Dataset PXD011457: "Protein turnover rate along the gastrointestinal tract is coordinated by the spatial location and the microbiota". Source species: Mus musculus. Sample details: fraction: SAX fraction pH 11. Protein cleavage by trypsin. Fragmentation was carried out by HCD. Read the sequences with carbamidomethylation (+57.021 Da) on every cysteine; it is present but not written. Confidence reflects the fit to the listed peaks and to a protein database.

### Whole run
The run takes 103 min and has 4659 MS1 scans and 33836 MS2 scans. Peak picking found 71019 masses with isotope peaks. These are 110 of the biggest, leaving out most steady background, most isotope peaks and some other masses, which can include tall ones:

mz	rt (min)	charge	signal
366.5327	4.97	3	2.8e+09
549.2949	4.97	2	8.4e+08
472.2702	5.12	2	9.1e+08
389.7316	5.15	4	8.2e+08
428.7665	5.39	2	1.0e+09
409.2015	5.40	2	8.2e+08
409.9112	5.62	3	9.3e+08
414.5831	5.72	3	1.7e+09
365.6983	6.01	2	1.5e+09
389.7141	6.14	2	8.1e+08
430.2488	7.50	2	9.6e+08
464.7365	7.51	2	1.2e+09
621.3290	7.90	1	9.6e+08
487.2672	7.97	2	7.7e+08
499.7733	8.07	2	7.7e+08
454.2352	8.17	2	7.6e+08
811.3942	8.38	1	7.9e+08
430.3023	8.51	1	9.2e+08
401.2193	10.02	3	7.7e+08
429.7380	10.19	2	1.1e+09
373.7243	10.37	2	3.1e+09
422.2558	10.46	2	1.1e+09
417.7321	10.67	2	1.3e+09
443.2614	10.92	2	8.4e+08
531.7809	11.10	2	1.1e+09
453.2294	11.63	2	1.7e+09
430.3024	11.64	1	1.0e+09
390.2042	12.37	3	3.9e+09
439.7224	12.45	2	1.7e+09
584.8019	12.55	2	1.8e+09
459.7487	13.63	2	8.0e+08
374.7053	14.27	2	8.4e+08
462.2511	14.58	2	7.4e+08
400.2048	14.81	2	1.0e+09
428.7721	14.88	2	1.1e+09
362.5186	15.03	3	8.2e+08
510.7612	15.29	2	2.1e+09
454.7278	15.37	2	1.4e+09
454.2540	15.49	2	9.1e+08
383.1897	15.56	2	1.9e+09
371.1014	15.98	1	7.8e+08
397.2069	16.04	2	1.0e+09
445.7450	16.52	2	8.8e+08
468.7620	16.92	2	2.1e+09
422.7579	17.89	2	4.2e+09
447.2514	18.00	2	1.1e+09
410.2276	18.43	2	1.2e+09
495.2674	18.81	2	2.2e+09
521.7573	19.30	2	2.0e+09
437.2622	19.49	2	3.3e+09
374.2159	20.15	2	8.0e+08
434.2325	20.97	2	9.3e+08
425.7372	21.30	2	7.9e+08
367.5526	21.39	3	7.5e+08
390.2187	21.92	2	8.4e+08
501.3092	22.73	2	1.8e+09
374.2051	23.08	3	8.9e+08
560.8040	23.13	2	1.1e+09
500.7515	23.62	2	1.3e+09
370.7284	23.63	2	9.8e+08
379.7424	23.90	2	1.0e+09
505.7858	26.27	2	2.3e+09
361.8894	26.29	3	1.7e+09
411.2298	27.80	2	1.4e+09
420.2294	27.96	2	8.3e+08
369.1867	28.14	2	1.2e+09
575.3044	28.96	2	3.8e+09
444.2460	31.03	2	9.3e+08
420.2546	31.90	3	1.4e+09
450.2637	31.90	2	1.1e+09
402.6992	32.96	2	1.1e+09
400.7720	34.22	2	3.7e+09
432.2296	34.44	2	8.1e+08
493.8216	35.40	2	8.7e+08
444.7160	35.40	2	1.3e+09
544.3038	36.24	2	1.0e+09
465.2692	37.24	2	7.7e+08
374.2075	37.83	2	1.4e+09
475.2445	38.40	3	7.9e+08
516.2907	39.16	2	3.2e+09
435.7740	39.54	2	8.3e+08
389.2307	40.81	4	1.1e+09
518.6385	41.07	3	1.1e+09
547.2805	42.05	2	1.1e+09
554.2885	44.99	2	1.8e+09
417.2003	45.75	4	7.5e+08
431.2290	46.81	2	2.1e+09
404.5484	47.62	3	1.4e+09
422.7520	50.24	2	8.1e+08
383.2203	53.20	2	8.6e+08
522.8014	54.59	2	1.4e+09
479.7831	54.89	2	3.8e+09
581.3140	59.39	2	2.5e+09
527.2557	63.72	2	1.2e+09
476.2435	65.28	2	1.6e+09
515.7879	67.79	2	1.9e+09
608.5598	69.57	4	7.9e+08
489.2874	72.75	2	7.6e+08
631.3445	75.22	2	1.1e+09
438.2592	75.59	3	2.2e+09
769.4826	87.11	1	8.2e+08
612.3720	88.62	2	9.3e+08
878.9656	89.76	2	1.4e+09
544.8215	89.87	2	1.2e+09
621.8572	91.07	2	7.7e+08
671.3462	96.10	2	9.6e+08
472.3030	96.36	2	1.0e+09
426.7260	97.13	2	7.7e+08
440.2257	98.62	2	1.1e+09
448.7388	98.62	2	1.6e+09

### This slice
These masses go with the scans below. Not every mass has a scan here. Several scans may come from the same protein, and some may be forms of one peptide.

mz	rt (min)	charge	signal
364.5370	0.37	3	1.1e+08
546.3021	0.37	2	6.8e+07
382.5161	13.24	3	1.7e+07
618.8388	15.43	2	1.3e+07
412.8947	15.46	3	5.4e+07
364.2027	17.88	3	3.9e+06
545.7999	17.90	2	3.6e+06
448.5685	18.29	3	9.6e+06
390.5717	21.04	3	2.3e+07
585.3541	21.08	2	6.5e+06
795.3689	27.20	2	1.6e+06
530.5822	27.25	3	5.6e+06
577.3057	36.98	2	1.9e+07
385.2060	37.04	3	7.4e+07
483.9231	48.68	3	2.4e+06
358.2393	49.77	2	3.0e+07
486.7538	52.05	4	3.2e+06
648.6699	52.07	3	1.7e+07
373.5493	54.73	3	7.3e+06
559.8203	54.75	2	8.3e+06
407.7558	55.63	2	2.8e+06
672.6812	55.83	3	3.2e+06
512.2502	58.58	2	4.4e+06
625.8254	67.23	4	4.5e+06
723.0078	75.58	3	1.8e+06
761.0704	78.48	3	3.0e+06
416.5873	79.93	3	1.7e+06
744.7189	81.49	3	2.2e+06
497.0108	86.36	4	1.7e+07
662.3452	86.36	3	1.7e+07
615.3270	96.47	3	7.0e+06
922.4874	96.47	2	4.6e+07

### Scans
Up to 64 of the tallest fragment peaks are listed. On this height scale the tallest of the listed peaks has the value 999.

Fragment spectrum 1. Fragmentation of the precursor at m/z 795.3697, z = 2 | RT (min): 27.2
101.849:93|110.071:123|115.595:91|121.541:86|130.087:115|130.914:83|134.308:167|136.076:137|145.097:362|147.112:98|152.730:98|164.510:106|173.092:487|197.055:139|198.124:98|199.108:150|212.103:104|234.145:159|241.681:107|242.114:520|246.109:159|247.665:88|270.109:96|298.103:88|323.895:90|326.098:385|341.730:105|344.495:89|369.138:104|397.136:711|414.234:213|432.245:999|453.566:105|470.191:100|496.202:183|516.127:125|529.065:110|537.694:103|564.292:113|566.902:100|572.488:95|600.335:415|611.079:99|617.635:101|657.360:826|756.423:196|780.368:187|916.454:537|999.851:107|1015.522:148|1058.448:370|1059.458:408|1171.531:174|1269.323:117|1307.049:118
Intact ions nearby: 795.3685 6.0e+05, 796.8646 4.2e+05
Fragment assignments:
147.112  y1 +K
564.292  y4 +CTR
780.368  y6 +TD
1058.448  y8 +YD
1171.531  y9 +L
173.092  b2 +TA
130.087  y1-NH3
242.114  b3-H2O
145.097  a2
246.109  SAS internal
136.076  Y immonium
1059.458  y8 iso1
Assignment: TASASLYDTDCTRK via the M+1 peak
Confidence: probable, 85%
Source protein: Coiled-coil domain-containing protein 186 (Ccdc186, Q8C9S4)

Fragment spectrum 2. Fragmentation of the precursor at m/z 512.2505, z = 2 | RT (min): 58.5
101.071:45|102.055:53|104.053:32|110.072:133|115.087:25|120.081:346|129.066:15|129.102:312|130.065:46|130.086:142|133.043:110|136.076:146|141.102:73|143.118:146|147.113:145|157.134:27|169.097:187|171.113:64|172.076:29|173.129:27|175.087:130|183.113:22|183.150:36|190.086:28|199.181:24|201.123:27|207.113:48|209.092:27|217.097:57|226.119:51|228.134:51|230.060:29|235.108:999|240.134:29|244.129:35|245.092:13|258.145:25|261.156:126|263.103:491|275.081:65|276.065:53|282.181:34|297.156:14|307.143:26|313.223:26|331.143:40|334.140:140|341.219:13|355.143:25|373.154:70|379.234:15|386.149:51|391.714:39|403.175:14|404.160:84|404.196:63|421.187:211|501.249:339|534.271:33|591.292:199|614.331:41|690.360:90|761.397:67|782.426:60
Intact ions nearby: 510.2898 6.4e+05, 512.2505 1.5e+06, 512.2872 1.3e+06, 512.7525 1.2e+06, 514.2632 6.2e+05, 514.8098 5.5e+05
Fragment assignments:
147.113  y1 +K
261.156  y2 +N
421.187  y3 +C
534.271  y4 +I
591.292  y5 +G
690.360  y6 +V
761.397  y7 +A
263.103  b2 +DF
334.140  b3 +A
129.102  y1-H2O
130.086  y1-NH3
244.129  y2-NH3
403.175  y3-H2O
404.160  y3-NH3
245.092  b2-H2O
235.108  a2
143.118  AV-CO internal
171.113  AV internal
228.134  AVG internal
275.081  CN internal
331.143  GIC internal
341.219  AVGI internal
120.081  F immonium
133.043  C(cam) immonium
Assignment: DFAVGICNK
Confidence: secure, 99%
Source protein: Integrator complex subunit 7 (Ints7, Q7TQK1)
Further peaks fit a co-eluting peptide: GAIPALPPCK, charge 2, m/z 512.29; its peaks: b2 129.066, y2 307.143, y3 404.196, y4 501.249, y5 614.331, y7 782.426

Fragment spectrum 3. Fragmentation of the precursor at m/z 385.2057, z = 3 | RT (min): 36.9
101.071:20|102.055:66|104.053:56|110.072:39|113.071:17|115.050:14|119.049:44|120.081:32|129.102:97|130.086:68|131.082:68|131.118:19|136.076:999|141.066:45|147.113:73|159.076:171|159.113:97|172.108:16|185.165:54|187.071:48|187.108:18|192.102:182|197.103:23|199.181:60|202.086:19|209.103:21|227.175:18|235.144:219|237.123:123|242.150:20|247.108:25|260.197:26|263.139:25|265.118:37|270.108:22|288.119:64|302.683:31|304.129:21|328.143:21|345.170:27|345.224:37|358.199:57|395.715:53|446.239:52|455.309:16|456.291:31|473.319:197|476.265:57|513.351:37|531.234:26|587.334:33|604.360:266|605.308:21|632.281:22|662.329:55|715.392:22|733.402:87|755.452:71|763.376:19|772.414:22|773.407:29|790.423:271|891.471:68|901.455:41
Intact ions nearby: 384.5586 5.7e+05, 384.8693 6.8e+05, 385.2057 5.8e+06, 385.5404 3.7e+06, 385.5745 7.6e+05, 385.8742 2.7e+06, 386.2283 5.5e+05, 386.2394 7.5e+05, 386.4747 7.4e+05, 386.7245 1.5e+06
Fragment assignments:
147.113  y1 +K
260.197  y2 +L
473.319  y4 +GR
604.360  y5 +M
302.683  y5++
733.402  y6 +E
790.423  y7 +G
395.715  y7++
891.471  y8 +T
446.239  y8++
263.139  b2 +VY
129.102  y1-H2O
130.086  y1-NH3
455.309  y4-H2O
456.291  y4-NH3
587.334  y5-NH3
715.392  y6-H2O
358.199  y6-H2O++
772.414  y7-H2O
235.144  a2
131.082  TG-CO internal
141.066  TG-H2O internal
159.076  TG internal
187.071  GE internal
237.123  YT-CO internal
247.108  YT-H2O internal
265.118  YT internal
270.108  TGE-H2O internal
288.119  TGE internal
345.170  MGR internal
102.055  E immonium
104.053  M immonium
136.076  Y immonium
Assignment: VYTGEMGRLK
Confidence: secure, 99%
Source protein: NADPH--cytochrome P450 reductase (Por, P37040)

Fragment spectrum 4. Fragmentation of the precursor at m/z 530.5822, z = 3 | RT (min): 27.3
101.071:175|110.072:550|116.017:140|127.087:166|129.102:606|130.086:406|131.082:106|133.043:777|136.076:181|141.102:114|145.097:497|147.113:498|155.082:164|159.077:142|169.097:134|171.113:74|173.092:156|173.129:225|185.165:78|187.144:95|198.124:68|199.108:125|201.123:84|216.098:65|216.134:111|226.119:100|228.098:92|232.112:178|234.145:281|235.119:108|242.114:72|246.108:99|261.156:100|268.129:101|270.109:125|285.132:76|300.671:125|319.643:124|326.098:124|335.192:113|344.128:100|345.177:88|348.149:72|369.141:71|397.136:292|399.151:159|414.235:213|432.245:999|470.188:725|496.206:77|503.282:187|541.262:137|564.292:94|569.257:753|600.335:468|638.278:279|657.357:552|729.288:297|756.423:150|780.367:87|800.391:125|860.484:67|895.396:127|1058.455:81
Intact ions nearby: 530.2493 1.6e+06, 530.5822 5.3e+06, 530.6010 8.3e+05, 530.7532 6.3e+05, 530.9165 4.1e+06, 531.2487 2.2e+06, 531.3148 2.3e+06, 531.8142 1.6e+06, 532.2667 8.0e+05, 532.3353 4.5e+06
Fragment assignments:
147.113  y1 +K
564.292  y4 +CTR
780.367  y6 +TD
895.396  y7 +D
1058.455  y8 +Y
173.092  b2 +TA
129.102  y1-H2O
130.086  y1-NH3
155.082  b2-H2O
242.114  b3-H2O
145.097  a2
133.043  C(cam) immonium
136.076  Y immonium
Assignment: TASASLYDTDCTRK via the M+1 peak
Confidence: probable, 90%
Source protein: Coiled-coil domain-containing protein 186 (Ccdc186, Q8C9S4)

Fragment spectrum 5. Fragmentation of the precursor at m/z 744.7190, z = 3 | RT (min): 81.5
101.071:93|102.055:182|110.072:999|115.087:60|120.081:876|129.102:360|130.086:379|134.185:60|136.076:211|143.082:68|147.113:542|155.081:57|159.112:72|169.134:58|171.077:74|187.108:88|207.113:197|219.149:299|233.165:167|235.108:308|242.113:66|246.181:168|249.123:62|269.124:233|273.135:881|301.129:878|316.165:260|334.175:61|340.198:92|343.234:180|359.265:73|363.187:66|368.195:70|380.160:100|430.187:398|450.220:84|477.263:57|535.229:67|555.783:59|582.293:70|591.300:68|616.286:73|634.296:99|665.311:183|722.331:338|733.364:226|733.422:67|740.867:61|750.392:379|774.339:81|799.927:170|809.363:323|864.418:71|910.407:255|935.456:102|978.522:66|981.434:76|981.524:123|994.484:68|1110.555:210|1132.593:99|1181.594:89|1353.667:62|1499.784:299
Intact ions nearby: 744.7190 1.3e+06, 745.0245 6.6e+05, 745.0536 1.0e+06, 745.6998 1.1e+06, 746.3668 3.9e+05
Fragment assignments:
147.113  y1 +K
246.181  y2 +V
359.265  y3 +L
1132.593  y11
1499.784  y15
750.392  y15++
799.927  y16++ +V
301.129  b2 +HY
535.229  b4 +FS
634.296  b5 +V
733.364  b6 +V
129.102  y1-H2O
130.086  y1-NH3
316.165  y6-NH3++
430.187  b3-H2O
616.286  b5-H2O
273.135  a2
155.081  PG internal
159.112  SV-CO internal
187.108  SV internal
207.113  FS-CO internal
235.108  FS internal
269.124  PGN internal
368.195  VPGN internal
110.072  H immonium
120.081  F immonium
136.076  Y immonium
Assignment: HYFSVVPGNVGSSPRSSDLVK
Confidence: probable, 90%
Source protein: Integrator complex subunit 7 (Ints7, Q7TQK1)
Further peaks fit a co-eluting peptide: VFSVRGTSFEAAATSGGSASSEK, charge 3, m/z 745.03; its peaks: b3 334.175, y3 363.187, y4 450.220, y7 665.311, y8 722.331, y9 809.363, y10 910.407, b10 1110.555, b11 1181.594

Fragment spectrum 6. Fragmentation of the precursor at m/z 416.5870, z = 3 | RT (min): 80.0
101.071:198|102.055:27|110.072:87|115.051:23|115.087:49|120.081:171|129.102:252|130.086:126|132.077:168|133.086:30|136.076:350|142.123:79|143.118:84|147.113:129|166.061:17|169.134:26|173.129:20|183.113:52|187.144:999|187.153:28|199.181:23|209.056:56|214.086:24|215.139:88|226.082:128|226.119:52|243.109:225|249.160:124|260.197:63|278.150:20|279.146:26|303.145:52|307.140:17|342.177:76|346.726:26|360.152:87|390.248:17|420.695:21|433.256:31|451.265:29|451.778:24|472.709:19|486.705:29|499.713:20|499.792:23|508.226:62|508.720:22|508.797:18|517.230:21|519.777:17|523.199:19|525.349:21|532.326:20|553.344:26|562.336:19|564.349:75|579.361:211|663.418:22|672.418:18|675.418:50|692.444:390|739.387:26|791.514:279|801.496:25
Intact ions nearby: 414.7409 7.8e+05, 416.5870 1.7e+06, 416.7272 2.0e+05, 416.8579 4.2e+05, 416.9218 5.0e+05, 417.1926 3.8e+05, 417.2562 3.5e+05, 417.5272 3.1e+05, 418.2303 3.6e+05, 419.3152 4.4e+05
Fragment assignments:
147.113  y1 +K
260.197  y2 +L
579.361  y4 +YR
692.444  y5 +L
346.726  y5++
791.514  y6 +V
215.139  b2 +TL
129.102  y1-H2O
130.086  y1-NH3
562.336  y4-NH3
675.418  y5-NH3
451.778  y7-NH3++
508.797  y8-NH3++
187.144  a2
243.109  NQ internal
342.177  NQV internal
433.256  LYR internal
532.326  VLYR internal
101.071  Q immonium
136.076  Y immonium
Assignment: TLNQVLYRLK
Confidence: secure, 99%
Source protein: Z-DNA-binding protein 1 (Zbp1, Q9QY24)

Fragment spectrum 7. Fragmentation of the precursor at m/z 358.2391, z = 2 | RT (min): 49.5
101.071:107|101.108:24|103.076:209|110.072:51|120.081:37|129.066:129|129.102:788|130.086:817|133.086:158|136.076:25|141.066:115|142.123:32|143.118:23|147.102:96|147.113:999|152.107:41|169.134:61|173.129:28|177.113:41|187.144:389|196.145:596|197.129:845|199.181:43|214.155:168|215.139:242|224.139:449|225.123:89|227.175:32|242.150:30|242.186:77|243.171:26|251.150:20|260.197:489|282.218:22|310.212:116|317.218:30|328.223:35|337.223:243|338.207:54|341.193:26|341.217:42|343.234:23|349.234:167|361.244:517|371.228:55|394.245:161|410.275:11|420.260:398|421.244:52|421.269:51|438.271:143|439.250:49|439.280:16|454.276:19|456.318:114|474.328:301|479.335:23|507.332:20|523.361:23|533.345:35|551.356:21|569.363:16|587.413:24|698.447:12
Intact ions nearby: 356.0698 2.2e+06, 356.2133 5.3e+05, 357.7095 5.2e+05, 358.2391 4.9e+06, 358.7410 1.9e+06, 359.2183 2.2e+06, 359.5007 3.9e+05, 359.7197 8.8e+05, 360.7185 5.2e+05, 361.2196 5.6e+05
Fragment assignments: none made
Assignment: unassigned

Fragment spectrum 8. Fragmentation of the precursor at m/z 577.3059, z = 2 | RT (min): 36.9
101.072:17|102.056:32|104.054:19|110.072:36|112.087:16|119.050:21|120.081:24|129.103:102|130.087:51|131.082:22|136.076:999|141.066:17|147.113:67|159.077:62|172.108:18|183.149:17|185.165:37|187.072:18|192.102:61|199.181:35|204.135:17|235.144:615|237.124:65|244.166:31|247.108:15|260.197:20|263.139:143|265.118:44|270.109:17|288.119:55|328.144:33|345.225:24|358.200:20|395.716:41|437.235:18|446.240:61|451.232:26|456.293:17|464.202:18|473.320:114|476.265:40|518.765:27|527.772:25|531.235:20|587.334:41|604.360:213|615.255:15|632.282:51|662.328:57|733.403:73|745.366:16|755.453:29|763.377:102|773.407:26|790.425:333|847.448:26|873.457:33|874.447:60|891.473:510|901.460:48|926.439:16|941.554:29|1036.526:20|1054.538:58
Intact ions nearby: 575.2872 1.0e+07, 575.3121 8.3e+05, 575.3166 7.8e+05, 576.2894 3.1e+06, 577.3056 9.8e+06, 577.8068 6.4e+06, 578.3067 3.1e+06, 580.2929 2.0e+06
Same neutral mass as scan 3, at another charge and at about the same time. Recurring here: that scan's y2, y4, y5, y6, y7, y7++, y8 and y8++.
Fragment assignments:
147.113  y1 +K
260.197  y2 +L
473.320  y4 +GR
604.360  y5 +M
733.403  y6 +E
790.425  y7 +G
395.716  y7++
891.473  y8 +T
446.240  y8++
1054.538  y9 +Y
527.772  y9++
263.139  b2 +VY
129.103  y1-H2O
130.087  y1-NH3
456.293  y4-NH3
587.334  y5-NH3
358.200  y6-H2O++
873.457  y8-H2O
874.447  y8-NH3
437.235  y8-H2O++
1036.526  y9-H2O
518.765  y9-H2O++
235.144  a2
131.082  TG-CO internal
141.066  TG-H2O internal
159.077  TG internal
187.072  GE internal
237.124  YT-CO internal
247.108  YT-H2O internal
265.118  YT internal
270.109  TGE-H2O internal
288.119  TGE internal
102.056  E immonium
104.054  M immonium
112.087  R-NH3 immonium
136.076  Y immonium
Assignment: VYTGEMGRLK
Confidence: secure, 99%
Source protein: NADPH--cytochrome P450 reductase (Por, P37040)

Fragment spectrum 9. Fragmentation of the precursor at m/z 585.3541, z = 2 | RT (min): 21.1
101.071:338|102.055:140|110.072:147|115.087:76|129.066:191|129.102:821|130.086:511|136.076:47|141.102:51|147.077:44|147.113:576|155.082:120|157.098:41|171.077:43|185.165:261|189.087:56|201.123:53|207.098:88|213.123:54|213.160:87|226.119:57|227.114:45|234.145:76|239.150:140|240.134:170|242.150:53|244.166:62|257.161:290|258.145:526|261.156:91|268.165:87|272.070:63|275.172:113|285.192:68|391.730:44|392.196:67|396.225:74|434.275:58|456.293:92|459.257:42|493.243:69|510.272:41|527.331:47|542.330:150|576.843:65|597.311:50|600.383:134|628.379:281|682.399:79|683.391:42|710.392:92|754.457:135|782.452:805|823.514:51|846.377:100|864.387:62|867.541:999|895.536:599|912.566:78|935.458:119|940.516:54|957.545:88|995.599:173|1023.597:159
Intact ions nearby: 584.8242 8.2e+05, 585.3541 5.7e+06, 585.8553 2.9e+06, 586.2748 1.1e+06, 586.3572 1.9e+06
Fragment assignments:
147.113  y1 +K
275.172  y2 +Q
542.330  y5 +PGL
957.545  y9
213.160  b2 +IV
456.293  b4 +SR
527.331  b5 +A
628.379  b6 +T
782.452  b8 +PG
391.730  b8++
895.536  b9 +L
1023.597  b10 +Q
129.102  y1-H2O
130.086  y1-NH3
257.161  y2-H2O
258.145  y2-NH3
940.516  y9-NH3
185.165  a2
600.383  a6
754.457  a8
867.541  a9
995.599  a10
576.843  precursor-NH3++
155.082  PG internal
242.150  LQ internal
268.165  PGL internal
396.225  PGLQ internal
101.071  Q immonium
Assignment: IVSRATPGLQK
Confidence: secure, 99%
Source protein: Nuclear pore complex protein Nup107 (Nup107, Q8BH74)

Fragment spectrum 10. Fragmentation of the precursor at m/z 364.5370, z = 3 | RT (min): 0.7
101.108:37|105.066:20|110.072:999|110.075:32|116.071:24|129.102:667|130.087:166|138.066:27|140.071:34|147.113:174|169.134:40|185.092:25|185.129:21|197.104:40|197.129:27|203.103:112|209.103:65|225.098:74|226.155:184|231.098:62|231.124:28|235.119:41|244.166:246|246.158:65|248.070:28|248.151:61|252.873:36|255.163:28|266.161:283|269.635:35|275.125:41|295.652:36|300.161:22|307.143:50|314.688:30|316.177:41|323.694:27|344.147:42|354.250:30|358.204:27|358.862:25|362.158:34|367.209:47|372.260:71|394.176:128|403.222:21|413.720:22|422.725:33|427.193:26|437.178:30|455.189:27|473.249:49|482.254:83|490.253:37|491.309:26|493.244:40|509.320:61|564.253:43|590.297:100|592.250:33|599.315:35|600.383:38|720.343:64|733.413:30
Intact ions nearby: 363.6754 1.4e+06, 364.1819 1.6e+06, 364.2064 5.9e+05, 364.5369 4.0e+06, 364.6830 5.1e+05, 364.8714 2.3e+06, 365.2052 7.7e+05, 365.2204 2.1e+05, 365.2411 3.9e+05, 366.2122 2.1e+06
Fragment assignments:
147.113  y1 +K
244.166  y2 +P
372.260  y3 +K
509.320  y4 +H
255.163  y4++
323.694  y5++ +H
733.413  y6 +S
367.209  y6++
482.254  y8++ +TE
720.343  b6
473.249  b8++ +KP
129.102  y1-H2O
130.087  y1-NH3
226.155  y2-H2O
354.250  y3-H2O
491.309  y4-H2O
358.204  y6-H2O++
422.725  y7-H2O++
101.108  a1
358.862  precursor-NH3+++
197.104  SH-CO internal
203.103  TE-CO internal
225.098  SH internal
231.098  TE internal
266.161  HK internal
275.125  HH internal
344.147  SHH-H2O internal
362.158  SHH internal
403.222  HHK internal
455.189  TESH internal
490.253  SHHK internal
110.072  H immonium
Assignment: KTESHHKPK
Confidence: secure, 99%
Source protein: Histone H2A type 1-F (Hist1h2af, Q8CGP5)

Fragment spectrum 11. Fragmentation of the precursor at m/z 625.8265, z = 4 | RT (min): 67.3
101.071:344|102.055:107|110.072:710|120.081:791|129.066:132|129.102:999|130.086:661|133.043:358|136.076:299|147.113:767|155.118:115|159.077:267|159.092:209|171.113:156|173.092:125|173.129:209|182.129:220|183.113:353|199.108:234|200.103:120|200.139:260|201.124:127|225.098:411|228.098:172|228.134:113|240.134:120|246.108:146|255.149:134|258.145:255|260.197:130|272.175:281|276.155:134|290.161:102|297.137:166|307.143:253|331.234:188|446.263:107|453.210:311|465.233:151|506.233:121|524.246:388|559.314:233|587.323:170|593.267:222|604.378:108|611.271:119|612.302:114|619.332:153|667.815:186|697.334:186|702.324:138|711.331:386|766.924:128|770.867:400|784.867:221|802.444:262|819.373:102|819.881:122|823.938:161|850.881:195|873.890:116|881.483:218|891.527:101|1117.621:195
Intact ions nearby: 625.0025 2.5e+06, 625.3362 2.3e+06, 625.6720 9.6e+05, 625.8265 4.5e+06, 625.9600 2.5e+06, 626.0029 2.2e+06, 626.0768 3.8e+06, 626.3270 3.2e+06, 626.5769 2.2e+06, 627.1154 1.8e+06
Fragment assignments:
147.113  y1 +K
260.197  y2 +L
331.234  y3 +A
446.263  y4 +D
766.924  y14++
802.444  y15++ +A
881.483  y17++ +GT
225.098  b2 +HS
453.210  b4 +LD
524.246  b5 +A
129.102  y1-H2O
130.086  y1-NH3
506.233  b5-H2O
593.267  b6-H2O
297.137  b6-H2O++
101.071  Q immonium
102.055  E immonium
110.072  H immonium
120.081  F immonium
Assignment: HSLDASQGTATGPRGIFTKEDALK
Confidence: probable, 90%
Source protein: Pyruvate dehydrogenase protein X component, mitochondrial (Pdhx, Q8BKZ9)
Further peaks fit a co-eluting peptide: TGSIAEPTPESSILSTRK, charge 3, m/z 625.33; its peaks: b2 159.077, b3 246.108, y5 604.378, y8 891.527, y10 1117.621

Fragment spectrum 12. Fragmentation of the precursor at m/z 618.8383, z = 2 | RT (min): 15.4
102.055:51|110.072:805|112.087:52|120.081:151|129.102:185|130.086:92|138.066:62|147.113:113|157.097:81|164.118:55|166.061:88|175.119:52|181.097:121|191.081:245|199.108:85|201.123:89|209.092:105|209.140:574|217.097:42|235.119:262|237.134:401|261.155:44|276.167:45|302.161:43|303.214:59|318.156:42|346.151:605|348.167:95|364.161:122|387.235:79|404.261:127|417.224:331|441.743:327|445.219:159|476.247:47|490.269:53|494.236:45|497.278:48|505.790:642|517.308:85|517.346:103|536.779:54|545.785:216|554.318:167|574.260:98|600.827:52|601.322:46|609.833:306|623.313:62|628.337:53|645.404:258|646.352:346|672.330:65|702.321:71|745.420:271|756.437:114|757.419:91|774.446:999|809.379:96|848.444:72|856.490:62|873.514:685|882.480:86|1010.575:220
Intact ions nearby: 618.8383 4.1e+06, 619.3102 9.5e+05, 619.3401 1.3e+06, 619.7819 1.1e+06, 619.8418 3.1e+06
Fragment assignments:
147.113  y1 +K
303.214  y2 +R
404.261  y3 +T
517.346  y4 +I
645.404  y5 +Q
774.446  y6 +E
873.514  y7 +V
1010.575  y8 +H
505.790  y8++
554.318  y9++ +P
364.161  b3 +EPH
545.785  b9++
129.102  y1-H2O
130.086  y1-NH3
387.235  y3-NH3
756.437  y6-H2O
757.419  y6-NH3
856.490  y7-NH3
497.278  y8-NH3++
209.092  b2-H2O
346.151  b3-H2O
445.219  b4-H2O
574.260  b5-H2O
702.321  b6-H2O
536.779  b9-H2O++
102.055  a1
199.108  a2
609.833  precursor-H2O++
209.140  HV-CO internal
235.119  PH internal
237.134  HV internal
494.236  HVEQ internal
110.072  H immonium
112.087  R-NH3 immonium
Assignment: EPHVEQITRK
Confidence: secure, 99%
Source protein: Peroxynitrite isomerase THAP4 (Thap4, Q6P3Z3)

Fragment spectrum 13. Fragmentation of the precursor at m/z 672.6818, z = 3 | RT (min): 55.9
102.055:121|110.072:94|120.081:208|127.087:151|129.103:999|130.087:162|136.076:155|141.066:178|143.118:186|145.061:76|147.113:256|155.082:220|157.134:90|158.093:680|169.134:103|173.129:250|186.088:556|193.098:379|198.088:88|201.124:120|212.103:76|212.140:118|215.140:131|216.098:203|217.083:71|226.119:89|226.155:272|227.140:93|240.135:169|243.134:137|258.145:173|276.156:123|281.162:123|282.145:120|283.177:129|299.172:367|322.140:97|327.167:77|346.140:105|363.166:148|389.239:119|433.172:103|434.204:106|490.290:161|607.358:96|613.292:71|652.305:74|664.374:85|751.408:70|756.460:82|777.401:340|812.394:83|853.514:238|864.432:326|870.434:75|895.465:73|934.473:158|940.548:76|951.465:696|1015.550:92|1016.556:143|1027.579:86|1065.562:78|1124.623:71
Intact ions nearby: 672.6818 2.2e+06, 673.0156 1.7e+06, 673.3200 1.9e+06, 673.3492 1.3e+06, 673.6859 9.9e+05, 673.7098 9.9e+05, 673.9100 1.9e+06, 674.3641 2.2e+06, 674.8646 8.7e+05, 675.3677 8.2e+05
Fragment assignments:
147.113  y1 +K
276.156  y2 +E
389.239  y3 +L
490.290  y4 +T
777.401  y7 +GTE
864.432  y8 +S
951.465  y9 +S
155.082  b2 +GP
283.177  b3 +K
607.358  b7
664.374  b8 +G
751.408  b9 +S
895.465  b11 +GS
1065.562  b13 +GI
129.103  y1-H2O
130.087  y1-NH3
258.145  y2-H2O
934.473  b12-H2O
127.087  a2
212.103  PGG internal
102.055  E immonium
Assignment: GPKPGGLGSGSGISSGTETLEK
Confidence: secure, 99%
Source protein: OTU domain-containing protein 7B (Otud7b, B2RUR8)

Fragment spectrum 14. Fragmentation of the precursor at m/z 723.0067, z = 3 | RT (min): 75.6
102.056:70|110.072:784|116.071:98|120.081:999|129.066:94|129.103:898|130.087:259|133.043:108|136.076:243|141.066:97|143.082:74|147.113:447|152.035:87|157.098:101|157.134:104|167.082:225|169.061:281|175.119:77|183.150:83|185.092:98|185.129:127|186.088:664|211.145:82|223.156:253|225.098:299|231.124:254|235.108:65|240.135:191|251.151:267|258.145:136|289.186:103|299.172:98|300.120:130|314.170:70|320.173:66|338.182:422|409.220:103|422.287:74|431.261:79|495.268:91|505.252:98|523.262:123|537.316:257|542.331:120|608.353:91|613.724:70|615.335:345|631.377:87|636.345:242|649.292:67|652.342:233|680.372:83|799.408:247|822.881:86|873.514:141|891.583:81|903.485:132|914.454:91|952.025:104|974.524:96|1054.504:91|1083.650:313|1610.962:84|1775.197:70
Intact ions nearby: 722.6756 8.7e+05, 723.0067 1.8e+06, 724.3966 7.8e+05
Fragment assignments:
147.113  y1 +K
537.316  y4 +FSR
652.342  y5 +D
799.408  y6 +F
186.088  b2 +GQ
299.172  b3 +L
523.262  b5 +SH
636.345  b6 +I
129.103  y1-H2O
130.087  y1-NH3
1054.504  y9-NH3
169.061  b2-NH3
505.252  b5-H2O
495.268  a5
608.353  a6
300.120  PSD internal
320.173  LSH-H2O internal
338.182  LSH internal
110.072  H immonium
120.081  F immonium
133.043  C(cam) immonium
Assignment: GQLSHIPSDCSANFDFSRK via the M+1 peak
Confidence: probable, 90%
Source protein: InaD-like protein (Patj, Q63ZW7)

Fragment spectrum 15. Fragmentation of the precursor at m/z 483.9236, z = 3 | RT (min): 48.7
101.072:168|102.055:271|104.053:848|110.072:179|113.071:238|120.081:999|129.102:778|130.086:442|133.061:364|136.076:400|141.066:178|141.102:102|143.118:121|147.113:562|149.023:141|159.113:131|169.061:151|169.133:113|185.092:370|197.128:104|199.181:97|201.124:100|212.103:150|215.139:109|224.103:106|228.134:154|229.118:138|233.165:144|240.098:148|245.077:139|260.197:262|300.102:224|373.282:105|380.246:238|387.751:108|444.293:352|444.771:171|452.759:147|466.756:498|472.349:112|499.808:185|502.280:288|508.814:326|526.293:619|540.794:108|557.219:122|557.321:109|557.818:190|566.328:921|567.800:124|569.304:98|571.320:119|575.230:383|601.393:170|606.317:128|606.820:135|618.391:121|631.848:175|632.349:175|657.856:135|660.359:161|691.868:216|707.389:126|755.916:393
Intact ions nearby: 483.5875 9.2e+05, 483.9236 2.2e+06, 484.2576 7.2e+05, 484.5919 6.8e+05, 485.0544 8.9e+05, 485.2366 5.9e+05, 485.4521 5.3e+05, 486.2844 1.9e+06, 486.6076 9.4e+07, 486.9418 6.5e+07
Fragment assignments:
147.113  y1 +K
618.391  y5
387.751  y6++ +R
444.293  y7++ +L
508.814  y8++ +E
566.328  y9++ +D
631.848  y10++ +M
660.359  y11++ +G
129.102  y1-H2O
130.086  y1-NH3
499.808  y8-H2O++
557.321  y9-H2O++
557.818  y9-NH3++
169.061  b2-H2O
300.102  b3-H2O
102.055  a1
104.053  M immonium
632.349  y10++ iso1
Assignment: EGMDELRTLRTK via the M+1 peak
Confidence: secure, 99%
Source protein: Coiled-coil domain-containing protein 186 (Ccdc186, Q8C9S4)

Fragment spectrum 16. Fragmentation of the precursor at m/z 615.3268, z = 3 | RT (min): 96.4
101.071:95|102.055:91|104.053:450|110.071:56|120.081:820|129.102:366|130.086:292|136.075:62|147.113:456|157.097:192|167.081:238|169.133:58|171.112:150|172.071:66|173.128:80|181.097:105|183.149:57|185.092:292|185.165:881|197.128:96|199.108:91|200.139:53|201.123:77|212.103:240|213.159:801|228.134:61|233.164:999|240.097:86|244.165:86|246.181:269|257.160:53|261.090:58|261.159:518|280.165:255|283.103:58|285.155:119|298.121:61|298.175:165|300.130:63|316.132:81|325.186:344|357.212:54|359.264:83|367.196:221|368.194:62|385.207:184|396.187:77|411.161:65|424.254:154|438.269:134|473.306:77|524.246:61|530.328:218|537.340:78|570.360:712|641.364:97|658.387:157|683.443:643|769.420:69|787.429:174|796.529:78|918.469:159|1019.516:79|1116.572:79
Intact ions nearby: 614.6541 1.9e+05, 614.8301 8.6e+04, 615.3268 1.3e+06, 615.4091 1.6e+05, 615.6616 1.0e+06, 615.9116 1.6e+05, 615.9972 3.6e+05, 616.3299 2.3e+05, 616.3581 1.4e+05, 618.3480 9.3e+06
Fragment assignments:
147.113  y1 +K
246.181  y2 +V
359.264  y3 +I
473.306  y4 +N
530.328  y5 +G
658.387  y6 +Q
787.429  y7 +E
918.469  y8 +M
1019.516  y9 +T
1116.572  y10 +P
213.159  b2 +VL
641.364  b6
129.102  y1-H2O
130.086  y1-NH3
769.420  y7-H2O
185.165  a2
280.165  PSL-H2O internal
285.155  GNI internal
298.121  MPS-H2O internal
298.175  PSL internal
300.130  QGN internal
316.132  MPS internal
385.207  PSLS internal
101.071  Q immonium
102.055  E immonium
104.053  M immonium
Assignment: VLMPSLSPTMEQGNIVK
Confidence: secure, 99%
Source protein: Pyruvate dehydrogenase protein X component, mitochondrial (Pdhx, Q8BKZ9)

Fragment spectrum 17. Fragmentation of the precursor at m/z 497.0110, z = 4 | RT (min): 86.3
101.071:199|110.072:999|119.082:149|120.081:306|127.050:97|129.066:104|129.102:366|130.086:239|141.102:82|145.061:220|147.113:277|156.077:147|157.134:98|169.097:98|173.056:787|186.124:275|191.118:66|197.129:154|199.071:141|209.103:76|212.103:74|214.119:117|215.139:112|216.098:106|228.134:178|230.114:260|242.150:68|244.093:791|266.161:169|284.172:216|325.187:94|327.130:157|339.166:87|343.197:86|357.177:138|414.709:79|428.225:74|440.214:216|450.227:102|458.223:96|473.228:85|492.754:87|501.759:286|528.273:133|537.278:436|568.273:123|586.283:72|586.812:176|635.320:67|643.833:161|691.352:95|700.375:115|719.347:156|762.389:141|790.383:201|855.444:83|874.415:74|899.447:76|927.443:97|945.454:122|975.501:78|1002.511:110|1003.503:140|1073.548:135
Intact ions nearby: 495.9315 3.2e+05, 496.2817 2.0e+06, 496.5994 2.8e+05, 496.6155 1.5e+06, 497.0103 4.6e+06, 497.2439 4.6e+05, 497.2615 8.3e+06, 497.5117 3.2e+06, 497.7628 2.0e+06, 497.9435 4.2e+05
Fragment assignments:
147.113  y1 +K
284.172  y2 +H
855.444  y7
428.225  y7++
1002.511  y8 +F
501.759  y8++
1073.548  y9 +A
537.278  y9++
586.812  y10++ +V
643.833  y11++ +N
700.375  y12++ +L
173.056  b2 +DG
244.093  b3 +A
357.177  b4 +L
458.223  b5 +T
586.283  b6 +Q
129.102  y1-H2O
130.086  y1-NH3
266.161  y2-H2O
528.273  y9-H2O++
635.320  y11-NH3++
339.166  b4-H2O
440.214  b5-H2O
568.273  b6-H2O
145.061  a2
216.098  a3
492.754  precursor-NH3++++
129.066  GA internal
186.124  NV-CO internal
197.129  LT-H2O internal
209.103  AH internal
212.103  TQ-H2O internal
214.119  NV internal
215.139  LT internal
228.134  LN internal
230.114  TQ internal
242.150  QL internal
325.187  LTQ-H2O internal
343.197  LTQ internal
101.071  Q immonium
110.072  H immonium
120.081  F immonium
Assignment: DGALTQLNVAFSREQAHK
Confidence: secure, 99%
Source protein: NADPH--cytochrome P450 reductase (Por, P37040)

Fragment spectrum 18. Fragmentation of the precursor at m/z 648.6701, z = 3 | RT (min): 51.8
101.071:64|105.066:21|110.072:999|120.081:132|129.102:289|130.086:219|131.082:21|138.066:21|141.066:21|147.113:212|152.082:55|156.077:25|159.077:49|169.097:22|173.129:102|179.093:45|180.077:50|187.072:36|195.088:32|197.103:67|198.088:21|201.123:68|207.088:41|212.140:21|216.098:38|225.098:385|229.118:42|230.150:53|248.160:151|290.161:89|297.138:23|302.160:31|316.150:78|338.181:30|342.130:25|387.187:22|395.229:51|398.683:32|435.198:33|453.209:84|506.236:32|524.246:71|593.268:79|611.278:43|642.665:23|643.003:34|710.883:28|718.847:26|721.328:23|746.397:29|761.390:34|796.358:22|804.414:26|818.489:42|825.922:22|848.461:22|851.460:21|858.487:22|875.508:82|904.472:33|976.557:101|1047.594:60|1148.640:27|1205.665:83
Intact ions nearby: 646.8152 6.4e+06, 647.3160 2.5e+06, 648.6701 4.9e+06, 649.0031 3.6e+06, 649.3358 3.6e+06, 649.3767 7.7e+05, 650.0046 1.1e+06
Relative to scan 11, the neutral mass is about 556.29 Da lighter. The peaks in common include scan 11's b2, b4, b5 and y1.
Fragment assignments:
147.113  y1 +K
248.160  y2 +T
395.229  y3 +F
818.489  y7
875.508  y8 +G
976.557  y9 +T
1047.594  y10 +A
1148.640  y11 +T
1205.665  y12 +G
710.883  y14++ +SQ
746.397  y15++ +A
225.098  b2 +HS
338.181  b3 +L
453.209  b4 +D
524.246  b5 +A
611.278  b6 +S
796.358  b8 +QG
398.683  b8++
718.847  b15++
129.102  y1-H2O
130.086  y1-NH3
230.150  y2-H2O
858.487  y8-NH3
207.088  b2-H2O
435.198  b4-H2O
506.236  b5-H2O
593.268  b6-H2O
297.138  b6-H2O++
721.328  b7-H2O
197.103  a2
642.665  precursor-H2O+++
131.082  AS-CO internal
141.066  AS-H2O internal
159.077  AS internal
173.129  SL-CO internal
187.072  DA internal
198.088  SQ-H2O internal
201.123  SL internal
216.098  SQ internal
229.118  LD internal
316.150  SLD internal
387.187  SLDA internal
101.071  Q immonium
110.072  H immonium
120.081  F immonium
643.003  precursor-H2O+++ iso1
Assignment: HSLDASQGTATGPRGIFTK
Confidence: secure, 99%
Source protein: Pyruvate dehydrogenase protein X component, mitochondrial (Pdhx, Q8BKZ9)

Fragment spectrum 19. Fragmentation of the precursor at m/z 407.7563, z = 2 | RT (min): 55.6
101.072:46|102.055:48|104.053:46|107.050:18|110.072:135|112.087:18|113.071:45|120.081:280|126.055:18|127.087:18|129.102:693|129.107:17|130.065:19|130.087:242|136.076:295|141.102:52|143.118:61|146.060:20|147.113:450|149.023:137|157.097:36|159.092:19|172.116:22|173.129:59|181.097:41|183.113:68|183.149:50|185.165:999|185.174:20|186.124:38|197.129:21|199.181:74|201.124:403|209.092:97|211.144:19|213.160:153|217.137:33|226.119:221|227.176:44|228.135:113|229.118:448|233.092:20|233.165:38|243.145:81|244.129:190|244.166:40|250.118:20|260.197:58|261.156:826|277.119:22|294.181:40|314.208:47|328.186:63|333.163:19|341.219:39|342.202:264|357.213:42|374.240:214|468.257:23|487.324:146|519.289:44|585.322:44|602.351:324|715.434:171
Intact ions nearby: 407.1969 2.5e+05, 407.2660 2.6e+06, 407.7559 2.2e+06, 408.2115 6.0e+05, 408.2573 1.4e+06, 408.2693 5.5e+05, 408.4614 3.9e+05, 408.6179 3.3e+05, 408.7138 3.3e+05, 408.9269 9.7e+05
Fragment assignments:
147.113  y1 +K
261.156  y2 +N
374.240  y3 +I
487.324  y4 +I
244.166  y4++
602.351  y5 +D
715.434  y6 +I
213.160  b2 +VI
328.186  b3 +D
129.102  y1-H2O
130.087  y1-NH3
243.145  y2-H2O
244.129  y2-NH3
357.213  y3-NH3
585.322  y5-NH3
185.165  a2
199.181  II-CO internal
201.124  ID-CO internal
227.176  II internal
228.135  IN internal
229.118  ID internal
341.219  IIN internal
342.202  IDI internal
Assignment: VIDIINK
Confidence: probable, 90%
Not ruled out: VLDLINK, outside chance, 5%
Source protein: Inactive phospholipase C-like protein 2 (Plcl2, Q8K394) (or a close relative)

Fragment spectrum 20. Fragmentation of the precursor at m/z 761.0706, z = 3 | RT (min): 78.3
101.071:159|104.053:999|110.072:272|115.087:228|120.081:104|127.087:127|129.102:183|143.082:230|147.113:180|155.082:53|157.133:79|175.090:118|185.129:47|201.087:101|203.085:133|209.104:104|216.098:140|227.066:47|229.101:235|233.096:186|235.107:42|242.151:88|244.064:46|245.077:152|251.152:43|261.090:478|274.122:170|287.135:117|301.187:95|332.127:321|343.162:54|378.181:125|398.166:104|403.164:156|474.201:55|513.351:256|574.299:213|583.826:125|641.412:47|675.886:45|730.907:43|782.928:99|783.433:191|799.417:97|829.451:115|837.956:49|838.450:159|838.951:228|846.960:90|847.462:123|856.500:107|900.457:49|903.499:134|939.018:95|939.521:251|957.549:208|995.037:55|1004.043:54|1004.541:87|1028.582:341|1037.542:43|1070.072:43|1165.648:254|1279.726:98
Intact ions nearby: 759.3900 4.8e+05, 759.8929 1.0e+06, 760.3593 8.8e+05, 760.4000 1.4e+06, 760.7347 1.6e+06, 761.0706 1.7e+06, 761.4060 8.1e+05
Fragment assignments: none made
Assignment: none found

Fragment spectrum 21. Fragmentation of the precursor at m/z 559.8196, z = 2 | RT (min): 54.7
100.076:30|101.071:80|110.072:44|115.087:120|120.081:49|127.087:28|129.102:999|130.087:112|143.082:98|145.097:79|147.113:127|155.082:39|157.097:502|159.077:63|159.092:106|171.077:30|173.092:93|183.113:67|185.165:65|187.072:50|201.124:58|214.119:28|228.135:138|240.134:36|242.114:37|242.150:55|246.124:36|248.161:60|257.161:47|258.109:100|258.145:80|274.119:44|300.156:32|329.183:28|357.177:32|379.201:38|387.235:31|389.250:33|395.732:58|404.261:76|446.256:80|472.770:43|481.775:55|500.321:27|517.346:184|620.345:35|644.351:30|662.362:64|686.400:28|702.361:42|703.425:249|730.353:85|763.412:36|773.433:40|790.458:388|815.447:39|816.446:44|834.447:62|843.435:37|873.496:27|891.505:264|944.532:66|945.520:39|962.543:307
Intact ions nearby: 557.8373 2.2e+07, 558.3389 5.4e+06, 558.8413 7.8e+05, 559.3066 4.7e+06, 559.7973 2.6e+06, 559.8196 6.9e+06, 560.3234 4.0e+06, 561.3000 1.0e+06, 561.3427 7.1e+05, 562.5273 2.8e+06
Fragment assignments:
147.113  y1 +K
248.161  y2 +T
404.261  y3 +R
517.346  y4 +L
703.425  y5 +W
790.458  y6 +S
395.732  y6++
891.505  y7 +T
446.256  y7++
962.543  y8 +A
481.775  y8++
157.097  b2 +GV
228.135  b3 +A
329.183  b4 +T
130.087  y1-NH3
387.235  y3-NH3
500.321  y4-NH3
686.400  y5-NH3
773.433  y6-NH3
873.496  y7-H2O
944.532  y8-H2O
945.520  y8-NH3
472.770  y8-H2O++
129.102  a2
145.097  AT-CO internal
155.082  AT-H2O internal
173.092  AT internal
246.124  SW-CO internal
274.119  SW internal
159.092  W immonium
Assignment: GVATSWLRTK
Confidence: secure, 99%
Source protein: NADPH--cytochrome P450 reductase (Por, P37040)

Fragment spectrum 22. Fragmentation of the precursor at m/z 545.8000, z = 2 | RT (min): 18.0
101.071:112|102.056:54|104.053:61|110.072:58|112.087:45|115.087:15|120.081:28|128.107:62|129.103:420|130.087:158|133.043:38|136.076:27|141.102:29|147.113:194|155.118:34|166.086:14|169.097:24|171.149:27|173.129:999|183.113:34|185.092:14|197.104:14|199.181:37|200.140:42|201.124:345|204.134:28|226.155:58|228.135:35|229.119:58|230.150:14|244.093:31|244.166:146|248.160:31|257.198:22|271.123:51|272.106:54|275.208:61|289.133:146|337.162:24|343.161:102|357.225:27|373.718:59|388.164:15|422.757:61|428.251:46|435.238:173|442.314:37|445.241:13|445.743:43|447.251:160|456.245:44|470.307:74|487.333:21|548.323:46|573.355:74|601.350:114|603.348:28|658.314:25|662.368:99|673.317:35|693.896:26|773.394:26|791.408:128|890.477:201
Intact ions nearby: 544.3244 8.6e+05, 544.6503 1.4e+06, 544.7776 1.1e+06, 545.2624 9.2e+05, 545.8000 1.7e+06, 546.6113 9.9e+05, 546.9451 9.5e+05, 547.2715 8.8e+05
Fragment assignments:
147.113  y1 +K
275.208  y2 +K
435.238  y3 +C
548.323  y4 +I
662.368  y5 +N
791.408  y6 +E
890.477  y7 +V
445.743  y7++
201.124  b2 +TV
129.103  y1-H2O
130.087  y1-NH3
257.198  y2-H2O
773.394  y6-H2O
183.113  b2-H2O
173.129  a2
200.140  NI-CO internal
228.135  NI internal
229.119  VE internal
244.093  EN internal
289.133  CK internal
343.161  VEN internal
388.164  NIC internal
456.245  VENI internal
102.056  E immonium
133.043  C(cam) immonium
Assignment: TVVENICKK
Confidence: secure, 99%
Source protein: Nuclear pore complex protein Nup107 (Nup107, Q8BH74)

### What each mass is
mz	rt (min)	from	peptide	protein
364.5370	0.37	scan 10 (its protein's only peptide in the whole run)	KTESHHKPK	Hist1h2af (rests on one peptide)
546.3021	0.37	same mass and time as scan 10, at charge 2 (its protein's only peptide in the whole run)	KTESHHKPK	Hist1h2af (rests on one peptide)
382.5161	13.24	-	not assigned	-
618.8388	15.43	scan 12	EPHVEQITRK	Thap4
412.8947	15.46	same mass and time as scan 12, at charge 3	EPHVEQITRK	Thap4
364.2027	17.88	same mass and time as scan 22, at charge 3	TVVENICKK	Nup107
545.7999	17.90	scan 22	TVVENICKK	Nup107
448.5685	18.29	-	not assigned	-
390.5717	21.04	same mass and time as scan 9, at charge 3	IVSRATPGLQK	Nup107
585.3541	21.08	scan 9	IVSRATPGLQK	Nup107
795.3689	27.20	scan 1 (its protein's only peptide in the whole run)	TASASLYDTDCTRK via the M+1 peak	Ccdc186 (rests on one peptide)
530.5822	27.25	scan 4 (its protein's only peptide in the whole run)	TASASLYDTDCTRK via the M+1 peak	Ccdc186 (rests on one peptide)
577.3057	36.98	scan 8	VYTGEMGRLK	Por
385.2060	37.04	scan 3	VYTGEMGRLK	Por
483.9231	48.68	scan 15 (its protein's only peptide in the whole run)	EGMDELRTLRTK via the M+1 peak	Ccdc186 (rests on one peptide)
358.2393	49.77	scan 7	not assigned	-
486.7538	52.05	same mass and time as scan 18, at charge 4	HSLDASQGTATGPRGIFTK	Pdhx
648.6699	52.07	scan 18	HSLDASQGTATGPRGIFTK	Pdhx
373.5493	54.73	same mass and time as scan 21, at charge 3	GVATSWLRTK	Por
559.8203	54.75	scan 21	GVATSWLRTK	Por
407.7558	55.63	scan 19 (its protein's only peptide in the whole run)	VIDIINK	Plcl2 (or a close relative) (rests on one peptide)
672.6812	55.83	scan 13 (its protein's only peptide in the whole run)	GPKPGGLGSGSGISSGTETLEK	Otud7b (rests on one peptide)
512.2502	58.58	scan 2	DFAVGICNK	Ints7
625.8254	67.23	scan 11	HSLDASQGTATGPRGIFTKEDALK	Pdhx
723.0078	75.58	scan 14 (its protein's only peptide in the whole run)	GQLSHIPSDCSANFDFSRK via the M+1 peak	Patj (rests on one peptide)
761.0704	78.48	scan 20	not assigned	-
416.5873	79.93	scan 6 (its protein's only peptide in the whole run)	TLNQVLYRLK	Zbp1 (rests on one peptide)
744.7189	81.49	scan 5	HYFSVVPGNVGSSPRSSDLVK	Ints7
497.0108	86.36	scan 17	DGALTQLNVAFSREQAHK	Por
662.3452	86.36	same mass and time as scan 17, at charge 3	DGALTQLNVAFSREQAHK	Por
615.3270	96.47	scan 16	VLMPSLSPTMEQGNIVK	Pdhx
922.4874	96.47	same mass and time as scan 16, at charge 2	VLMPSLSPTMEQGNIVK	Pdhx

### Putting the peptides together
- Scans 1, 4 and 15: 2 peptides of Coiled-coil domain-containing protein 186 (Ccdc186, Q8C9S4). These scans cover residues 153-166 and 512-523 of its 917 residues.
- Scans 2 and 5: 2 peptides of Integrator complex subunit 7 (Ints7, Q7TQK1). These scans cover residues 171-179 and 326-346 of its 966 residues.
- Scans 3, 8, 17 and 21: 3 peptides of NADPH--cytochrome P450 reductase (Por, P37040). These scans cover residues 258-267, 488-497 and 585-602 of its 678 residues.
- Scans 9 and 22: 2 peptides of Nuclear pore complex protein Nup107 (Nup107, Q8BH74). These scans cover residues 192-202 and 639-647 of its 926 residues.
- Scans 11, 16 and 18: 3 peptides of Pyruvate dehydrogenase protein X component, mitochondrial (Pdhx, Q8BKZ9). These scans cover residues 59-75 and 195-218 of its 501 residues.